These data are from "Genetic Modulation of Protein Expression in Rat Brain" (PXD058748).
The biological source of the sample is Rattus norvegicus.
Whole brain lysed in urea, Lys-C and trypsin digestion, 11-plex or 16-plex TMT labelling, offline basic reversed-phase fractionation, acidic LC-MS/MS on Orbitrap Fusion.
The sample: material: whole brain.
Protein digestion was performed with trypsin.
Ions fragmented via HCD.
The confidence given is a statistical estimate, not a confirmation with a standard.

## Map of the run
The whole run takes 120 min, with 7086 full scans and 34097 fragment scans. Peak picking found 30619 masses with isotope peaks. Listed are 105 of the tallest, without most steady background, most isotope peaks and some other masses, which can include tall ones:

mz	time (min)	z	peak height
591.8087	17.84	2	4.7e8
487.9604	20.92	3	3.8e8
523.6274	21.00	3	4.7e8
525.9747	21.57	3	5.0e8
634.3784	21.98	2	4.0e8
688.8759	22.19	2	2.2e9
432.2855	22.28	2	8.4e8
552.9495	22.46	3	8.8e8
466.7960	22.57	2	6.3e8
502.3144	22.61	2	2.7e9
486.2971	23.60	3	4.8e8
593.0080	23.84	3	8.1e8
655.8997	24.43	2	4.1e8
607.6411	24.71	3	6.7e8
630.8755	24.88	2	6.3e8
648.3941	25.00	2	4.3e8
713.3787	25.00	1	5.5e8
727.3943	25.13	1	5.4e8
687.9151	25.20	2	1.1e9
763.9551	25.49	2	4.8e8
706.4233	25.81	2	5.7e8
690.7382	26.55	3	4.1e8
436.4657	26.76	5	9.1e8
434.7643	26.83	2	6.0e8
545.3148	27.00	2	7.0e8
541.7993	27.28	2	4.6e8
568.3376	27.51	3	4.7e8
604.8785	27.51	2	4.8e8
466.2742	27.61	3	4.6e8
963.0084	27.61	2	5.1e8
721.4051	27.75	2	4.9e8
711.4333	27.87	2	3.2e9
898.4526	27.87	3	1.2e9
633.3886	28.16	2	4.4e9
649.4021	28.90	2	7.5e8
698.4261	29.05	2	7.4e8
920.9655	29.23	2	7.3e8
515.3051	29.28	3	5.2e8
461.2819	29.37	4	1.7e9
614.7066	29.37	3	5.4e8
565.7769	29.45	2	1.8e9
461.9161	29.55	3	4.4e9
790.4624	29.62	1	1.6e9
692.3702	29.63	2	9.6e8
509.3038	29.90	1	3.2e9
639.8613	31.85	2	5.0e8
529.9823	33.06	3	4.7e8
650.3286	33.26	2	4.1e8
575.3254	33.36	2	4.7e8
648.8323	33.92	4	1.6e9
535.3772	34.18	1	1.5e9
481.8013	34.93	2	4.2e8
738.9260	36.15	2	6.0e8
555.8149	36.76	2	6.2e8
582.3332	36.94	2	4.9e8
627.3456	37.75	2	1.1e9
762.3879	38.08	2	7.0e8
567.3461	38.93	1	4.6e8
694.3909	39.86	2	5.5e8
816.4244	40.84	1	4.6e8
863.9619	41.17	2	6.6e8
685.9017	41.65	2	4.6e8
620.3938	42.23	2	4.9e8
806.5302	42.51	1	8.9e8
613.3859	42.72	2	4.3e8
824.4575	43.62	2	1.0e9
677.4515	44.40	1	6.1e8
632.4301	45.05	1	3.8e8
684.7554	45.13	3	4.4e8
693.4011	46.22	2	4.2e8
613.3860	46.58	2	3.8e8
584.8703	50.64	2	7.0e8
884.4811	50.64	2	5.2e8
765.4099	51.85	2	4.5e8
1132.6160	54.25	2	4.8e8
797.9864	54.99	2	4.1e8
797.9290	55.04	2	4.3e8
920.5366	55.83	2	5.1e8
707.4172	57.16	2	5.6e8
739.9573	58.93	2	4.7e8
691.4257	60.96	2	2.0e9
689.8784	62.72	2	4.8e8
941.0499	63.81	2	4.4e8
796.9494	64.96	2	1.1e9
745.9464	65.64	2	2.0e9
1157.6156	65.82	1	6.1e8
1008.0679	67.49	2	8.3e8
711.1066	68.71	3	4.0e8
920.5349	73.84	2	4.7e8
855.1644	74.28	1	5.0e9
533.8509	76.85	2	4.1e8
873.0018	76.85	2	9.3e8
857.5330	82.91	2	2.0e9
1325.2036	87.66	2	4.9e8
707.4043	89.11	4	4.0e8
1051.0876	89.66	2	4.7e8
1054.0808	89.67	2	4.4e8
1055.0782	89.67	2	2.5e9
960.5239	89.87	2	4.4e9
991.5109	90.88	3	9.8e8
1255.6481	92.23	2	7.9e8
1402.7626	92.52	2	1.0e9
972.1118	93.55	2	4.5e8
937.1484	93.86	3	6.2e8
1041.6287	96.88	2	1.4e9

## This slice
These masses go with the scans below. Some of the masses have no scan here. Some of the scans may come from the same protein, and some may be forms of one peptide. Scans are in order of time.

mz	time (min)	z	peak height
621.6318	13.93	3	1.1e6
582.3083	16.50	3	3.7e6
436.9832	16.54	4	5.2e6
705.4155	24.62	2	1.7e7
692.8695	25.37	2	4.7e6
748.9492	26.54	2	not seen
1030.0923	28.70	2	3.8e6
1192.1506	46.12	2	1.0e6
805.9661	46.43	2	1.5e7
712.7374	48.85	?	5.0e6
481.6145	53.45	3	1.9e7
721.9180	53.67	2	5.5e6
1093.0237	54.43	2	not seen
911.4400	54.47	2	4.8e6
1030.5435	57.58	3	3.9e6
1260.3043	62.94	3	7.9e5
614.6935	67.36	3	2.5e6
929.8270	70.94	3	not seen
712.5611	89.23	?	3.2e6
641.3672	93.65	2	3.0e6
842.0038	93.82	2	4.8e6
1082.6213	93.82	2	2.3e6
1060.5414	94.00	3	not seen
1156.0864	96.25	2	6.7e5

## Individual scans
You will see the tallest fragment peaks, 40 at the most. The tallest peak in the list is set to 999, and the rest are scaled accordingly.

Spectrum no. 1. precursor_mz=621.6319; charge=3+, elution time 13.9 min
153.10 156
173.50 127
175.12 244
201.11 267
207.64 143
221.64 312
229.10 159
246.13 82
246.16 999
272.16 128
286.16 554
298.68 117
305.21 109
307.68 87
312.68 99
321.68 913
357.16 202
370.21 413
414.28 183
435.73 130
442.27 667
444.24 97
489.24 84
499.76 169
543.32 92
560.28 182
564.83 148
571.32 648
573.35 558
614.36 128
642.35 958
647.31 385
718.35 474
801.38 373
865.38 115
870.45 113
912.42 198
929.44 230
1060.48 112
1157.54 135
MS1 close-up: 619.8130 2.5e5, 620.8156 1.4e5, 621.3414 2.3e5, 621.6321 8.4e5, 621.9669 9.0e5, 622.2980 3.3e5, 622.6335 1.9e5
Putative IDs:
- (tmtpro)-HEAPMQM(ox)ASAQDAR (confidence 99%)
From: Ras-related protein Rab-3C (Rab3c, P62824)
Peak labels: 246.16: y2, 642.35: b3, 321.68: b3 2+, 442.27: b1, 571.32: b2, 286.16: b2 2+, 718.35: y7, 370.21: b4 2+, 647.31: y6, 801.38: y8-CH4SO, 221.64: b1 2+, 201.11: int. PM-CO, 175.12: y1, 929.44: y9-CH4SO, 357.16: int. PMQ, 414.28: a1, 560.28: y5, 499.76: b6 2+, 229.10: int. PM, 1157.54: y11-CH4SO, 435.73: b5 2+, 614.36: a3, 865.38: y8, 870.45: b5, 1060.48: y10-CH4SO, 305.21: whole tag, 312.68: b3-H2O 2+, 543.32: a2, 489.24: y4

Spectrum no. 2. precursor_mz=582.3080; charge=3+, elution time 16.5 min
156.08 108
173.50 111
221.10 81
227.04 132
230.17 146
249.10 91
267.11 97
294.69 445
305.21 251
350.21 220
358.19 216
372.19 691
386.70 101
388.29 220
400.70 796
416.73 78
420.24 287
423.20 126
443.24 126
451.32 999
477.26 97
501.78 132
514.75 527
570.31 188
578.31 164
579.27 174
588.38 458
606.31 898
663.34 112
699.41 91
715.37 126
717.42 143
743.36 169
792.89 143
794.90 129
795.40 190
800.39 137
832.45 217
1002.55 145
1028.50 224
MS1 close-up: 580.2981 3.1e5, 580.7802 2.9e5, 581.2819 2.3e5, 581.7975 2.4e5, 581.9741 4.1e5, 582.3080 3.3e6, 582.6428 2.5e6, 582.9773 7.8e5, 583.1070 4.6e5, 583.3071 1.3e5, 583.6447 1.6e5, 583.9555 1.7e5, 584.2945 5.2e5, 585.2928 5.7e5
Putative IDs:
- (tmtpro)-DGEHGLDEHK(tmtpro) (confidence 99%)
From: RAB11 binding and LisH domain, coiled-coil and HEAT repeat containing (Relch, A0A8I6GIS7)
Peak labels: 451.32: y1, 606.31: b3, 400.70: b5 2+, 372.19: b4 2+, 514.75: b7 2+, 588.38: y2, 294.69: y2 2+, 420.24: b1, 305.21: whole tag, 1028.50: b7, 350.21: y3-H2O 2+, 832.45: y4, 570.31: y7 2+, 579.27: b8 2+, 743.36: b4, 578.31: a3, 1002.55: y6, 717.42: y3, 800.39: b5, 501.78: y6 2+, 423.20: int. HGLD, 715.37: a4, 663.34: y9 2+, 477.26: b2, 267.11: int. EH, 699.41: y3-H2O, 249.10: int. EH-H2O, 416.73: y4 2+

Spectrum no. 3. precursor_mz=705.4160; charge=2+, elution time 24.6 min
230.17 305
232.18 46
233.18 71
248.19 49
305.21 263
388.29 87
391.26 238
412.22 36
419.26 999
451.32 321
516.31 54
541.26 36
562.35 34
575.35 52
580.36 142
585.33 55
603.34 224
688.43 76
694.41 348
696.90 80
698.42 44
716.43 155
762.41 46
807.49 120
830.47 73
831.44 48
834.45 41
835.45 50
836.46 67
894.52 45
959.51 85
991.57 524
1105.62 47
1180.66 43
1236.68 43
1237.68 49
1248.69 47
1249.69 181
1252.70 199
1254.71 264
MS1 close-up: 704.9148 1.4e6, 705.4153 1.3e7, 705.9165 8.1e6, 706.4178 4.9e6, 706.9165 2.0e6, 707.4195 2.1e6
Putative IDs:
- (tmtpro)-NPSINEK(tmtpro) (confidence 90%)
From: Interactor protein for cytohesin exchange factors 1 (Ipcef1, Q80VL0)
Peak labels: 419.26: b1, 991.57: y6, 694.41: y3, 451.32: y1, 305.21: whole tag, 391.26: a1, 603.34: b3, 716.43: b4, 580.36: y2, 807.49: y4, 959.51: b6, 696.90: parent-NH3 2+, 688.43: a4, 830.47: b5, 585.33: b3-H2O, 516.31: b2, 575.35: a3, 894.52: y5, 698.42: b4-H2O, 541.26: int. PSINE, 412.22: int. PSIN, 562.35: y2-H2O

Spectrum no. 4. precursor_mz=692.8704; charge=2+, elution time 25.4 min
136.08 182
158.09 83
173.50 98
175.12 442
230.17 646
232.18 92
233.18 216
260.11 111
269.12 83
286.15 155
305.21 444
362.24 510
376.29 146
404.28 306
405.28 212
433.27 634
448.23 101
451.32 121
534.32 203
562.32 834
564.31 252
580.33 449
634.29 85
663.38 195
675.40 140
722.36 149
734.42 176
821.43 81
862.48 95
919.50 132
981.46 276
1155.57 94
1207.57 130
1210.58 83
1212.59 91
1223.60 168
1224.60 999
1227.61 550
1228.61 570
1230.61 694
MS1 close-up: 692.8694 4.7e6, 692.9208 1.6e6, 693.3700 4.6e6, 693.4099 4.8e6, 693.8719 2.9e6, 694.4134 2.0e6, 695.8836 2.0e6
Putative IDs:
- (tmtpro)-VC(cam)VAQGYQR (confidence 99%)
From: SPARC/osteonectin, cwcv and kazal like domains proteoglycan 2 (Spock2, A0ABK0M3A9)
Peak labels: 305.21: whole tag, 175.12: y1, 404.28: b1, 981.46: y8, 564.31: b2, 663.38: b3, 136.08: Imm-Y, 734.42: b4, 286.15: y2-NH3, 722.36: y6, 376.29: a1, 919.50: b6, 448.23: y3-H2O, 862.48: b5, 634.29: y5-NH3, 158.09: y1-NH3, 821.43: y7

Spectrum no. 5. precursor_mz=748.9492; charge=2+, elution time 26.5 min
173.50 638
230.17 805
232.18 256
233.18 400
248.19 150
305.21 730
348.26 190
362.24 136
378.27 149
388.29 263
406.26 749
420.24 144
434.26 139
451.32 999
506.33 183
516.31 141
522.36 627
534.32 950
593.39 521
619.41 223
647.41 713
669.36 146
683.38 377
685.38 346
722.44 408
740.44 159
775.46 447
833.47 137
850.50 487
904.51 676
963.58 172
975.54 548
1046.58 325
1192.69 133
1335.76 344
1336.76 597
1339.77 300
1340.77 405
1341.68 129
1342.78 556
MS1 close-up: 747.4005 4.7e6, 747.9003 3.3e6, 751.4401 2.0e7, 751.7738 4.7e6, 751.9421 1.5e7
Putative IDs:
- (tmtpro)-TQIQEAAK(tmtpro) (confidence 99%)
From: SPARC/osteonectin, cwcv and kazal like domains proteoglycan 2 (Spock2, A0ABK0M3A9)
Peak labels: 451.32: y1, 534.32: b2, 406.26: b1, 305.21: whole tag, 647.41: b3, 904.51: b5, 522.36: y2, 975.54: b6, 593.39: y3, 850.50: y5, 775.46: b4, 722.44: y4, 1046.58: b7, 619.41: a3, 506.33: a2, 963.58: y6, 740.44: parent-NH3 2+, 378.27: a1, 516.31: b2-H2O, 833.47: y5-NH3

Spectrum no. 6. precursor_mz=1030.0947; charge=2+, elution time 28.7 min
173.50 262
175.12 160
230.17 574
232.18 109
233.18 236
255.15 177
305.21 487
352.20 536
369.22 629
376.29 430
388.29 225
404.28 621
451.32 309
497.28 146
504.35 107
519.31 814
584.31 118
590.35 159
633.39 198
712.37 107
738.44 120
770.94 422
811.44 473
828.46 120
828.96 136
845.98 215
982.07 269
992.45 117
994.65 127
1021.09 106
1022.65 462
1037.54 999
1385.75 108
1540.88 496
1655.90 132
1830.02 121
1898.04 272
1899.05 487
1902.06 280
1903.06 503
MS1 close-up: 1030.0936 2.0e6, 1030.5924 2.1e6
Putative IDs:
- (tmtpro)-VDAK(tmtpro)PEVQSQPPR (confidence 99%)
From: G3BP stress granule assembly factor 2 (G3bp2, A0ABK0L449)
Peak labels: 1037.54: y9, 519.31: b2, 369.22: y3, 404.28: b1, 352.20: y3-NH3, 1540.88: y11, 305.21: whole tag, 811.44: y7, 1022.65: b4, 376.29: a1, 770.94: y11 2+, 845.98: b10 2+, 255.15: y2-NH3, 175.12: y1, 590.35: b3, 497.28: y4, 828.96: y12 2+ iso1, 1655.90: y12, 994.65: a4, 828.46: y12 2+, 738.44: b8 2+, 584.31: y5, 504.35: int. AK(tmtpro), 712.37: y6, 1021.09: parent-H2O 2+

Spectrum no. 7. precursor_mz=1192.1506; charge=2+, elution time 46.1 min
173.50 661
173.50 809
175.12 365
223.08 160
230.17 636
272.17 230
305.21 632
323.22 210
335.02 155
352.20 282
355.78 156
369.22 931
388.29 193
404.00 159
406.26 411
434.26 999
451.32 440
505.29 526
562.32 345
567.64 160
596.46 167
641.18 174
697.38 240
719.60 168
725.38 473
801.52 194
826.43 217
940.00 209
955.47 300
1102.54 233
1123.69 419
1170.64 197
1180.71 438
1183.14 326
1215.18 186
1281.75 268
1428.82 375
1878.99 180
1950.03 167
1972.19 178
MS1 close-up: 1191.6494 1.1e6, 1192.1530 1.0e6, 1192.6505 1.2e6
Putative IDs:
- (tmtpro)-EAGYTEFTGPPQK(tmtpro)PPR (confidence 99%)
From: Protein-tyrosine kinase 2-beta (Ptk2b, P70600)
Peak labels: 434.26: b1, 369.22: y3, 305.21: whole tag, 505.29: b2, 725.38: b4, 1180.71: y8, 1123.69: y7, 406.26: a1, 1428.82: y10, 175.12: y1, 562.32: b3, 1183.14: parent-H2O 2+, 955.47: b6, 352.20: y3-NH3, 1281.75: y9, 697.38: a4, 1102.54: b7, 272.17: y2, 826.43: b5, 940.00: y14 2+, 801.52: y4, 1878.99: y14, 1950.03: y15

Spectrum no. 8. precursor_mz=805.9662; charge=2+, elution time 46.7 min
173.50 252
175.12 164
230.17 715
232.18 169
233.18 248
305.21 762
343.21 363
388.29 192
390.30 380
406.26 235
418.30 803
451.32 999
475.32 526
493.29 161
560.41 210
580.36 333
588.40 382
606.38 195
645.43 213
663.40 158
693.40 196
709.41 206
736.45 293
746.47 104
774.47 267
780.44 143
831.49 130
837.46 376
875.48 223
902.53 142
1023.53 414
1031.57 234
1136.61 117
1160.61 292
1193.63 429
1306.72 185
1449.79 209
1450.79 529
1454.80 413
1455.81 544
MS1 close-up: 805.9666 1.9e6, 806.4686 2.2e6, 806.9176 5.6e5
Putative IDs:
- (tmtpro)-LGLGEGAEEK(tmtpro) (confidence 99%)
From: Regulator of chromosome condensation 1 (Rcc1, A0A8I6AEW5)
Peak labels: 451.32: y1, 418.30: b1, 305.21: whole tag, 475.32: b2, 1193.63: y9, 1023.53: y7, 588.40: b3, 390.30: a1, 837.46: y5, 580.36: y2, 1160.61: b9, 774.47: b5, 1031.57: b8, 645.43: b4, 560.41: a3, 709.41: y3, 780.44: y4, 902.53: b7, 831.49: b6, 1136.61: y8, 746.47: a5

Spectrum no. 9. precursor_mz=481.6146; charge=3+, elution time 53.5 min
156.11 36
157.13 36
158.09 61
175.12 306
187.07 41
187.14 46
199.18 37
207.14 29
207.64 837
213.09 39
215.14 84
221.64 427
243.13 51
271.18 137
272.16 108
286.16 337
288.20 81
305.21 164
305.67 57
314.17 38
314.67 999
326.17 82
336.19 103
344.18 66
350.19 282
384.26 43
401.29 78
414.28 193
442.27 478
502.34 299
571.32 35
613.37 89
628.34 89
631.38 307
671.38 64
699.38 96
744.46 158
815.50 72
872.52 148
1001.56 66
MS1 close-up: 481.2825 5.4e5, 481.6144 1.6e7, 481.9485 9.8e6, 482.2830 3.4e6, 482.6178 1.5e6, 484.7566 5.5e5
Putative IDs:
- (tmtpro)-HEGALETLLR (confidence 99%)
From: Programmed cell death 6-interacting protein (Pdcd6ip, Q9QZA2)
Peak labels: 314.67: b3 2+, 442.27: b1, 221.64: b1 2+, 286.16: b2 2+, 631.38: y5, 175.12: y1, 502.34: y4, 350.19: b4 2+, 414.28: a1, 305.21: whole tag, 744.46: y6, 872.52: y8, 271.18: y2-NH3, 699.38: b4, 613.37: y5-H2O, 628.34: b3, 215.14: int. TL, 326.17: int. LET-H2O, 288.20: y2, 401.29: y3, 815.50: y7, 344.18: int. LET, 1001.56: y9, 671.38: a4, 158.09: y1-NH3, 305.67: b3-H2O 2+, 243.13: int. LE, 187.14: int. TL-CO, 384.26: y3-NH3, 187.07: int. EG, 314.17: int. ALE, 571.32: b2

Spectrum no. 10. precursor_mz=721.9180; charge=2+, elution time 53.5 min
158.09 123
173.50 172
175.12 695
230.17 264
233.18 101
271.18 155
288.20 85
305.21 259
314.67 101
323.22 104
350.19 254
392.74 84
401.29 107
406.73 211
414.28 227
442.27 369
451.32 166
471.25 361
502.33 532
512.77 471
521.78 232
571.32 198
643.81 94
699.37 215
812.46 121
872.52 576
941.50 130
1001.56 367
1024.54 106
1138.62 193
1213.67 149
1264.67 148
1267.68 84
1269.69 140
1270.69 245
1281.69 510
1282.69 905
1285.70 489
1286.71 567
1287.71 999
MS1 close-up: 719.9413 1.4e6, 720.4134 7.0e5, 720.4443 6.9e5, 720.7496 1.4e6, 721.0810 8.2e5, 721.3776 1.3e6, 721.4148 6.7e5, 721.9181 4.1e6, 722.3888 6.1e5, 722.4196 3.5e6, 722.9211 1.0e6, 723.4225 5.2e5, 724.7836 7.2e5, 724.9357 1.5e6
The same neutral mass as scan 9, at another charge and at about the same time. Recurring here: scan 9's b2, b4, y1, y2, y3, y4, y8 and y9.
Putative IDs:
- (tmtpro)-HEGALETLLR (confidence 99%)
From: Programmed cell death 6-interacting protein (Pdcd6ip, Q9QZA2)
Peak labels: 175.12: y1, 872.52: y8, 502.33: y4, 512.77: b7-H2O 2+, 442.27: b1, 1001.56: y9, 471.25: b6 2+, 305.21: whole tag, 521.78: b7 2+, 414.28: a1, 699.37: b4, 406.73: b5 2+, 571.32: b2, 271.18: y2-NH3, 941.50: b6, 158.09: y1-NH3, 812.46: b5, 401.29: y3, 1024.54: b7-H2O, 288.20: y2

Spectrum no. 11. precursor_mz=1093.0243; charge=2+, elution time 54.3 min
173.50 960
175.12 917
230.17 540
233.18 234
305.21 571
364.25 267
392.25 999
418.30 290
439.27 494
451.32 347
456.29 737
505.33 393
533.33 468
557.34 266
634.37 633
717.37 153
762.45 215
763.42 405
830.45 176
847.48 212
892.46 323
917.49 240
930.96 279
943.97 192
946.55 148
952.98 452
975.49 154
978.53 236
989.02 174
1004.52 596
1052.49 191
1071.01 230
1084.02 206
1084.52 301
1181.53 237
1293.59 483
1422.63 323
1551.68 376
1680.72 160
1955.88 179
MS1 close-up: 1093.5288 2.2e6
Putative IDs:
- (tmtpro)-SLEEEC(cam)ESSLC(cam)TPALR (confidence 99%)
From: Protein phosphatase 1 regulatory subunit 21 (Ppp1r21, F1LYZ8)
Peak labels: 392.25: b1, 175.12: y1, 456.29: y4, 634.37: b3, 1004.52: y9, 305.21: whole tag, 439.27: y4-NH3, 1293.59: y11, 763.42: b4, 505.33: b2, 1551.68: y13, 892.46: b5, 1422.63: y12, 1084.52: parent-NH3 2+, 364.25: a1, 557.34: y5, 917.49: y8, 1181.53: b7, 1084.02: parent-H2O 2+, 1052.49: b6, 830.45: y7, 1680.72: y14, 717.37: y6

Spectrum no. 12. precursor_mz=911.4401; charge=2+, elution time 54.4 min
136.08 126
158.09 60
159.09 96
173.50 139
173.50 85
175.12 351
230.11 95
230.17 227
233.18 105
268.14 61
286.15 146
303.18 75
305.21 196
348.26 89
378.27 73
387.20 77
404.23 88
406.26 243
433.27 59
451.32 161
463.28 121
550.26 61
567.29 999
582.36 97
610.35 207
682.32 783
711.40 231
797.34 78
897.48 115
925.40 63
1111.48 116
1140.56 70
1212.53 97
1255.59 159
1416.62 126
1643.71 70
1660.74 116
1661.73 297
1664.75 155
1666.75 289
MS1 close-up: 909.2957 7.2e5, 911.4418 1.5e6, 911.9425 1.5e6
Putative IDs:
- (tmtpro)-TGFTWQDDYTQR (confidence 99%)
From: Receptor-type tyrosine-protein phosphatase N2 (Ptprn2, Q63475)
Peak labels: 567.29: y4, 682.32: y5, 175.12: y1, 406.26: b1, 711.40: b4, 610.35: b3, 305.21: whole tag, 1255.59: b8, 286.15: y2-NH3, 1416.62: y11, 136.08: Imm-Y, 463.28: b2, 1111.48: y8, 897.48: b5, 1212.53: y9, 582.36: a3, 159.09: Imm-W, 230.11: int. TQ, 404.23: y3, 797.34: y6, 387.20: y3-NH3, 303.18: y2, 378.27: a1, 1140.56: b7, 925.40: y7, 550.26: y4-NH3, 158.09: y1-NH3

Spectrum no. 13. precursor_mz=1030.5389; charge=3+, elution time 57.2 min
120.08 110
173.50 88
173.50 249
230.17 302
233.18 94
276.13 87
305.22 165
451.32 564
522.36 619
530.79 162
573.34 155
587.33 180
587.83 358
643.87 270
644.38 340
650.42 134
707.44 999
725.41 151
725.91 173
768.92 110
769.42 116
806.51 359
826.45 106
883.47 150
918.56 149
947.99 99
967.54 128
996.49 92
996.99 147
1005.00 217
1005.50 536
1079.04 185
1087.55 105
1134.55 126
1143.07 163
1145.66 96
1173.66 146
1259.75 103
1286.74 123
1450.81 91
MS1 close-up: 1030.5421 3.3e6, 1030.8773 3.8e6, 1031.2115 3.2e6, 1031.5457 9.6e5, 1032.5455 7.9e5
Putative IDs:
- (tmtpro)-TSRPENAIIYSNNEDFQVGQAK(tmtpro) (confidence 99%)
From: Transketolase (Tkt, P50137)
Peak labels: 707.44: y4, 522.36: y2, 451.32: y1, 806.51: y5, 644.38: b9 2+ iso1, 643.87: b9 2+, 1005.00: b15 2+, 587.33: b8 2+, 725.91: b10 2+ iso1, 305.22: whole tag, 530.79: b7 2+, 725.41: b10 2+, 996.99: b15-NH3 2+ iso1, 1173.66: b8, 650.42: y3, 1286.74: b9, 769.42: b11 2+ iso1, 768.92: b11 2+, 120.08: Imm-F, 1145.66: a8, 996.49: b15-NH3 2+, 276.13: int. FQ

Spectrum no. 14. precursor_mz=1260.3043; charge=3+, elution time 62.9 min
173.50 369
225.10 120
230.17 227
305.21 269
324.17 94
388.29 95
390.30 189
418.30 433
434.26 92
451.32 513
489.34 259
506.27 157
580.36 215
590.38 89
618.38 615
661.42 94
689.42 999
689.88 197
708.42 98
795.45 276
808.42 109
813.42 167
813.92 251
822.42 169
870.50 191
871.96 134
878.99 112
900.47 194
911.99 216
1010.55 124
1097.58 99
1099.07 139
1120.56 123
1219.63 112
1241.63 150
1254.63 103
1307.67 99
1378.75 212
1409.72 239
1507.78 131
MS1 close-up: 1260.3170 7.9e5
Putative IDs:
- (tmtpro)-LAEAPSC(cam)SVSISHVGPIADSSPAGSSSQSQEK(tmtpro) (confidence 99%)
From: PHD finger protein 24 (Phf24, A0A8I6GMB9)
Peak labels: 689.42: b4, 618.38: b3, 451.32: y1, 418.30: b1, 795.45: y4, 305.21: whole tag, 489.34: b2, 813.92: b13-H2O 2+ iso1, 1409.72: y11, 580.36: y2, 900.47: b15 2+, 390.30: a1, 822.42: b13 2+, 813.42: b13-H2O 2+, 1241.63: y9, 871.96: b14 2+, 1010.55: y6, 1120.56: b8, 225.10: int. SH, 1219.63: b9, 1254.63: parent-NH3 3+, 1097.58: y7, 708.42: y3, 324.17: int. SHV, 661.42: a4, 590.38: a3

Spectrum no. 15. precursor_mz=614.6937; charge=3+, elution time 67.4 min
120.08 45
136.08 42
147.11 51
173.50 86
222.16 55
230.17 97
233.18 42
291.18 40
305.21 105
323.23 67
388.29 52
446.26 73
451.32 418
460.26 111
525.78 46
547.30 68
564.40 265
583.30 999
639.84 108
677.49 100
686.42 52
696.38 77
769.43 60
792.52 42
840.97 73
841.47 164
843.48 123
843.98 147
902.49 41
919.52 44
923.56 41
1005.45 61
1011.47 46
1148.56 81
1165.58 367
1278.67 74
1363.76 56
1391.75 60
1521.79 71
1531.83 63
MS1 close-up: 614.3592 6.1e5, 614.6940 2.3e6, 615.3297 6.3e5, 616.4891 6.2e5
Putative IDs:
- (tmtpro)-RLESEMDILK(tmtpro) (confidence 99%)
From: RAB11 binding and LisH domain, coiled-coil and HEAT repeat containing (Relch, A0A8I6GIS7)
Peak labels: 583.30: b7 2+, 451.32: y1, 1165.58: b7, 564.40: y2, 460.26: b5 2+, 639.84: b8 2+, 305.21: whole tag, 677.49: y3, 1148.56: b7-NH3, 696.38: b9 2+, 1278.67: b8, 1391.75: b9, 1363.76: y9-H2O, 686.42: b3-NH3, 525.78: b6 2+, 919.52: b5, 792.52: y4, 923.56: y5, 902.49: b5-NH3

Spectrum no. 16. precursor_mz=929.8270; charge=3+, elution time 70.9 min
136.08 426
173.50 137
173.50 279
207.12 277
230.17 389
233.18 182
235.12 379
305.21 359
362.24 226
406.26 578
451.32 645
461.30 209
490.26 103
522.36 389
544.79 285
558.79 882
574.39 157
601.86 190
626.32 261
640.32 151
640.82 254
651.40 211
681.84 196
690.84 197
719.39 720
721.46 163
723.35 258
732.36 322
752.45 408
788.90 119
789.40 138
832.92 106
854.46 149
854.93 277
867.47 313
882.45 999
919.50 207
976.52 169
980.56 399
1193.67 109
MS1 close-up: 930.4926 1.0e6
Putative IDs:
- (tmtpro)-TPSEYPHYTTINVLDTEAK(tmtpro) (confidence 99%)
From: Adhesion G protein-coupled receptor B3 (Adgrb3, D4A831)
Peak labels: 882.45: b5, 558.79: b7 2+, 719.39: b4, 451.32: y1, 406.26: b1, 136.08: Imm-Y, 752.45: y4, 980.56: y6, 522.36: y2, 235.12: int. PH, 305.21: whole tag, 732.36: b10-H2O 2+, 867.47: y5, 207.12: int. PH-CO, 854.93: b12 2+, 651.40: y3, 690.84: b9 2+, 681.84: b9-H2O 2+, 640.32: b8 2+, 854.46: a5, 789.40: b11-H2O 2+ iso1, 788.90: b11-H2O 2+, 1193.67: y8
Likely co-fragmented peptide: (tmtpro)-GVLFYGPPGC(cam)GK(tmtpro), charge 2, m/z 930.52; its peaks: 461.30: b2, 574.39: b3, 721.46: b4, 919.50: y6, 976.52: y7

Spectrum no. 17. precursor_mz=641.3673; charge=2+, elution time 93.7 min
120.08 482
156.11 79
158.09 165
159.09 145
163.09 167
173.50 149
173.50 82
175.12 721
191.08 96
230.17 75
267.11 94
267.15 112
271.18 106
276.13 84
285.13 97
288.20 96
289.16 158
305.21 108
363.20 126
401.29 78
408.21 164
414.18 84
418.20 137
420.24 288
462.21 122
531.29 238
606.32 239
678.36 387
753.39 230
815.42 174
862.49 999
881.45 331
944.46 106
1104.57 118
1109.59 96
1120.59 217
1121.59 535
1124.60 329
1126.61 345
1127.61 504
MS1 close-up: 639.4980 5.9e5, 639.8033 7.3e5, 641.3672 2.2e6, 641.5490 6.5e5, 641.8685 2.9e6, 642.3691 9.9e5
Putative IDs:
- (tmtpro)-DWFQLLR (confidence 99%)
From: SPARC/osteonectin, cwcv and kazal like domains proteoglycan 2 (Spock2, A0ABK0M3A9)
Peak labels: 862.49: y6, 175.12: y1, 120.08: Imm-F, 881.45: b4, 420.24: b1, 606.32: b2, 753.39: b3, 158.09: y1-NH3, 159.09: Imm-W, 462.21: int. WFQ, 305.21: whole tag, 271.18: y2-NH3, 288.20: y2, 276.13: int. FQ, 401.29: y3

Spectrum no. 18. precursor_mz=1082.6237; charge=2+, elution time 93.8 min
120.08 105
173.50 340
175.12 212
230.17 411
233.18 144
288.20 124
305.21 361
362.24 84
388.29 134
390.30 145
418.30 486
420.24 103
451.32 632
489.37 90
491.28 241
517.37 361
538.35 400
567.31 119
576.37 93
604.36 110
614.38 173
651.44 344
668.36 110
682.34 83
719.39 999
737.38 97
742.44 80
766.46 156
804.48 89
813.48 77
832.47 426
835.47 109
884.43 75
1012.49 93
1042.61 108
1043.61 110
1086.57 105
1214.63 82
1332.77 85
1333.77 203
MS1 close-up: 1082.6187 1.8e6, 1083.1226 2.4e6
Putative IDs:
- (tmtpro)-GELDLPLENLDLSK(tmtpro) (confidence 99%)
From: ubiquitinyl hydrolase 1 (Otud4, A0ABK0LA32)
Peak labels: 719.39: b4, 451.32: y1, 832.47: b5, 538.35: y2, 305.21: whole tag, 651.44: y3, 491.28: b2, 766.46: y4, 567.31: int. PLENL, 604.36: b3, 1043.61: b7 iso1, 1042.61: b7, 576.37: a3, 804.48: a5, 1332.77: y9, 362.24: b1, 682.34: int. PLENLD

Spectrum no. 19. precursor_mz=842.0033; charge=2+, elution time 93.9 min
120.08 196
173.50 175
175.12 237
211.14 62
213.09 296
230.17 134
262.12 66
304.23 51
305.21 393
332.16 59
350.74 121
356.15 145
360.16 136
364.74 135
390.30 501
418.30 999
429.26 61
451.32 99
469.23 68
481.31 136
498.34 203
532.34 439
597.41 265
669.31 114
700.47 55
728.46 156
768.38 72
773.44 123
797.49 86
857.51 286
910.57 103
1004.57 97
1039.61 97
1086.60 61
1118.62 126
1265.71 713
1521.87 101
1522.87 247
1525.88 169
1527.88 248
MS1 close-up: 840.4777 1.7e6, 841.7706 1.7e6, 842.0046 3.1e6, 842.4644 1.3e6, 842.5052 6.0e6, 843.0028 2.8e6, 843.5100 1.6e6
Putative IDs:
- (tmtpro)-LPEELAEVPLIR (confidence 99%)
From: Leucine rich repeats and calponin homology domain containing 3 (Lrch3, D3ZWD1)
Peak labels: 418.30: b1, 1265.71: y11, 390.30: a1, 305.21: whole tag, 597.41: y5, 175.12: y1, 498.34: y4, 356.15: int. PEE, 481.31: y4-NH3, 773.44: b4, 669.31: int. PEELAE, 910.57: y8, 1039.61: y9, 797.49: y7, 469.23: int. PEEL, 211.14: int. PL, 1086.60: b7

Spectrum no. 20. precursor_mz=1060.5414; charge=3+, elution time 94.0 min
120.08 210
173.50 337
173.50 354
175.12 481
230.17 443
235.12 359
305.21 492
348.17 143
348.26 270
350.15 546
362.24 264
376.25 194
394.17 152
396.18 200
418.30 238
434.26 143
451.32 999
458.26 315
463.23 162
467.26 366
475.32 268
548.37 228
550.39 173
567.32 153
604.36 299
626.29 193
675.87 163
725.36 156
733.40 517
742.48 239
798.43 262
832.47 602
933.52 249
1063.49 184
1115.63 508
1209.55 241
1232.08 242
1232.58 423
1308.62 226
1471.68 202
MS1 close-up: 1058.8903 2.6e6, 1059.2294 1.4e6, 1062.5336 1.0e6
Putative IDs:
- (tmtpro)-ALDEVTVTIPHDIYVFGTQENSVGDR (confidence 90%)
From: Phosphatidylinositol 3,4,5-trisphosphate 5-phosphatase 2 (Inppl1, Q9WVR3)
Peak labels: 832.47: b5, 350.15: int. PHD, 733.40: b4, 1115.63: b8-H2O, 305.21: whole tag, 175.12: y1, 604.36: b3, 348.26: a1, 798.43: b12 2+, 933.52: b6, 1209.55: y11, 1308.62: y12, 120.08: Imm-F, 1471.68: y13, 376.25: b1, 626.29: int. PHDIY, 463.23: int. IPHD, 725.36: int. PHDIYV

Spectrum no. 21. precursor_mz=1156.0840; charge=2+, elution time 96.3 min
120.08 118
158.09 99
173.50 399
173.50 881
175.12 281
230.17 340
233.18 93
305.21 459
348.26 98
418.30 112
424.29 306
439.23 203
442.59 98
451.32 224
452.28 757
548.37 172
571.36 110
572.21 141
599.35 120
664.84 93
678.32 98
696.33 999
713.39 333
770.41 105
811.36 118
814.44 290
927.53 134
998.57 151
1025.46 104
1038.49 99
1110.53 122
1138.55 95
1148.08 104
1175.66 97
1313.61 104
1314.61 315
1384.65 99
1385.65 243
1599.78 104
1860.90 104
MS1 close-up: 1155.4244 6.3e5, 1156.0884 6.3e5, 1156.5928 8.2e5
Putative IDs:
- (tmtpro)-FFNTLAGFANIDQETYR (confidence 99%)
From: Protein-tyrosine kinase 2-beta (Ptk2b, P70600)
Peak labels: 696.33: y5, 452.28: b1, 305.21: whole tag, 713.39: b3, 424.29: a1, 814.44: b4, 175.12: y1, 439.23: y3, 998.57: b6, 927.53: b5, 599.35: b2, 120.08: Imm-F, 811.36: y6, 571.36: a2, 1313.61: y11, 1038.49: y8, 158.09: y1-NH3, 1384.65: y12, 678.32: y5-H2O

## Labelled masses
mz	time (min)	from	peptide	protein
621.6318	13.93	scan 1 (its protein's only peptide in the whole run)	(tmtpro)-HEAPMQM(ox)ASAQDAR	Rab3c (rests on one peptide)
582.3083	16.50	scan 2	(tmtpro)-DGEHGLDEHK(tmtpro)	Relch
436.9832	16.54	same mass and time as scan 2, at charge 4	(tmtpro)-DGEHGLDEHK(tmtpro)	Relch
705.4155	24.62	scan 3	(tmtpro)-NPSINEK(tmtpro)	Ipcef1
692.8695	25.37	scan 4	(tmtpro)-VC(cam)VAQGYQR	Spock2
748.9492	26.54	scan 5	(tmtpro)-TQIQEAAK(tmtpro)	Spock2
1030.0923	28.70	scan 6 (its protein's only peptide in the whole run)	(tmtpro)-VDAK(tmtpro)PEVQSQPPR	G3bp2 (rests on one peptide)
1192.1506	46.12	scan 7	(tmtpro)-EAGYTEFTGPPQK(tmtpro)PPR	Ptk2b
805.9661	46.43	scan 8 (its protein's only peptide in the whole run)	(tmtpro)-LGLGEGAEEK(tmtpro)	Rcc1 (rests on one peptide)
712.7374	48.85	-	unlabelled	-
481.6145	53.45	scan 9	(tmtpro)-HEGALETLLR	Pdcd6ip
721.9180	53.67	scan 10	(tmtpro)-HEGALETLLR	Pdcd6ip
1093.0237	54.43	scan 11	(tmtpro)-SLEEEC(cam)ESSLC(cam)TPALR	Ppp1r21
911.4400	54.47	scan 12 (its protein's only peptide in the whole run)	(tmtpro)-TGFTWQDDYTQR	Ptprn2 (rests on one peptide)
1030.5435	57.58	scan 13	(tmtpro)-TSRPENAIIYSNNEDFQVGQAK(tmtpro)	Tkt
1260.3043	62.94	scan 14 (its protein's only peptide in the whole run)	(tmtpro)-LAEAPSC(cam)SVSISHVGPIADSSPAGSSSQSQEK(tmtpro)	Phf24 (rests on one peptide)
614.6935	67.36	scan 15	(tmtpro)-RLESEMDILK(tmtpro)	Relch
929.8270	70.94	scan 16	(tmtpro)-TPSEYPHYTTINVLDTEAK(tmtpro)	Adgrb3
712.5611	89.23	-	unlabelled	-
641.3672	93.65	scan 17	(tmtpro)-DWFQLLR	Spock2
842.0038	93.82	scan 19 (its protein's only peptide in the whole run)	(tmtpro)-LPEELAEVPLIR	Lrch3 (rests on one peptide)
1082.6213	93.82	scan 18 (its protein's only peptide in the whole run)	(tmtpro)-GELDLPLENLDLSK(tmtpro)	Otud4 (rests on one peptide)
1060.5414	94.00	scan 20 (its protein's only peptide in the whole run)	(tmtpro)-ALDEVTVTIPHDIYVFGTQENSVGDR	Inppl1 (rests on one peptide)
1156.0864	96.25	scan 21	(tmtpro)-FFNTLAGFANIDQETYR	Ptk2b

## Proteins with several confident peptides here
- Scans 2 and 15: 2 peptides of RAB11 binding and LisH domain, coiled-coil and HEAT repeat containing (Relch, A0A8I6GIS7). These scans cover residues 358-367 and 721-730 of its 1202 residues.
- Scans 4, 5 and 17: 3 peptides of SPARC/osteonectin, cwcv and kazal like domains proteoglycan 2 (Spock2, A0ABK0M3A9). These scans cover residues 100-108, 213-219 and 319-326 of its 464 residues.
- Scans 7 and 21: 2 peptides of Protein-tyrosine kinase 2-beta (Ptk2b, P70600). These scans cover residues 250-266 and 846-861 of its 1009 residues.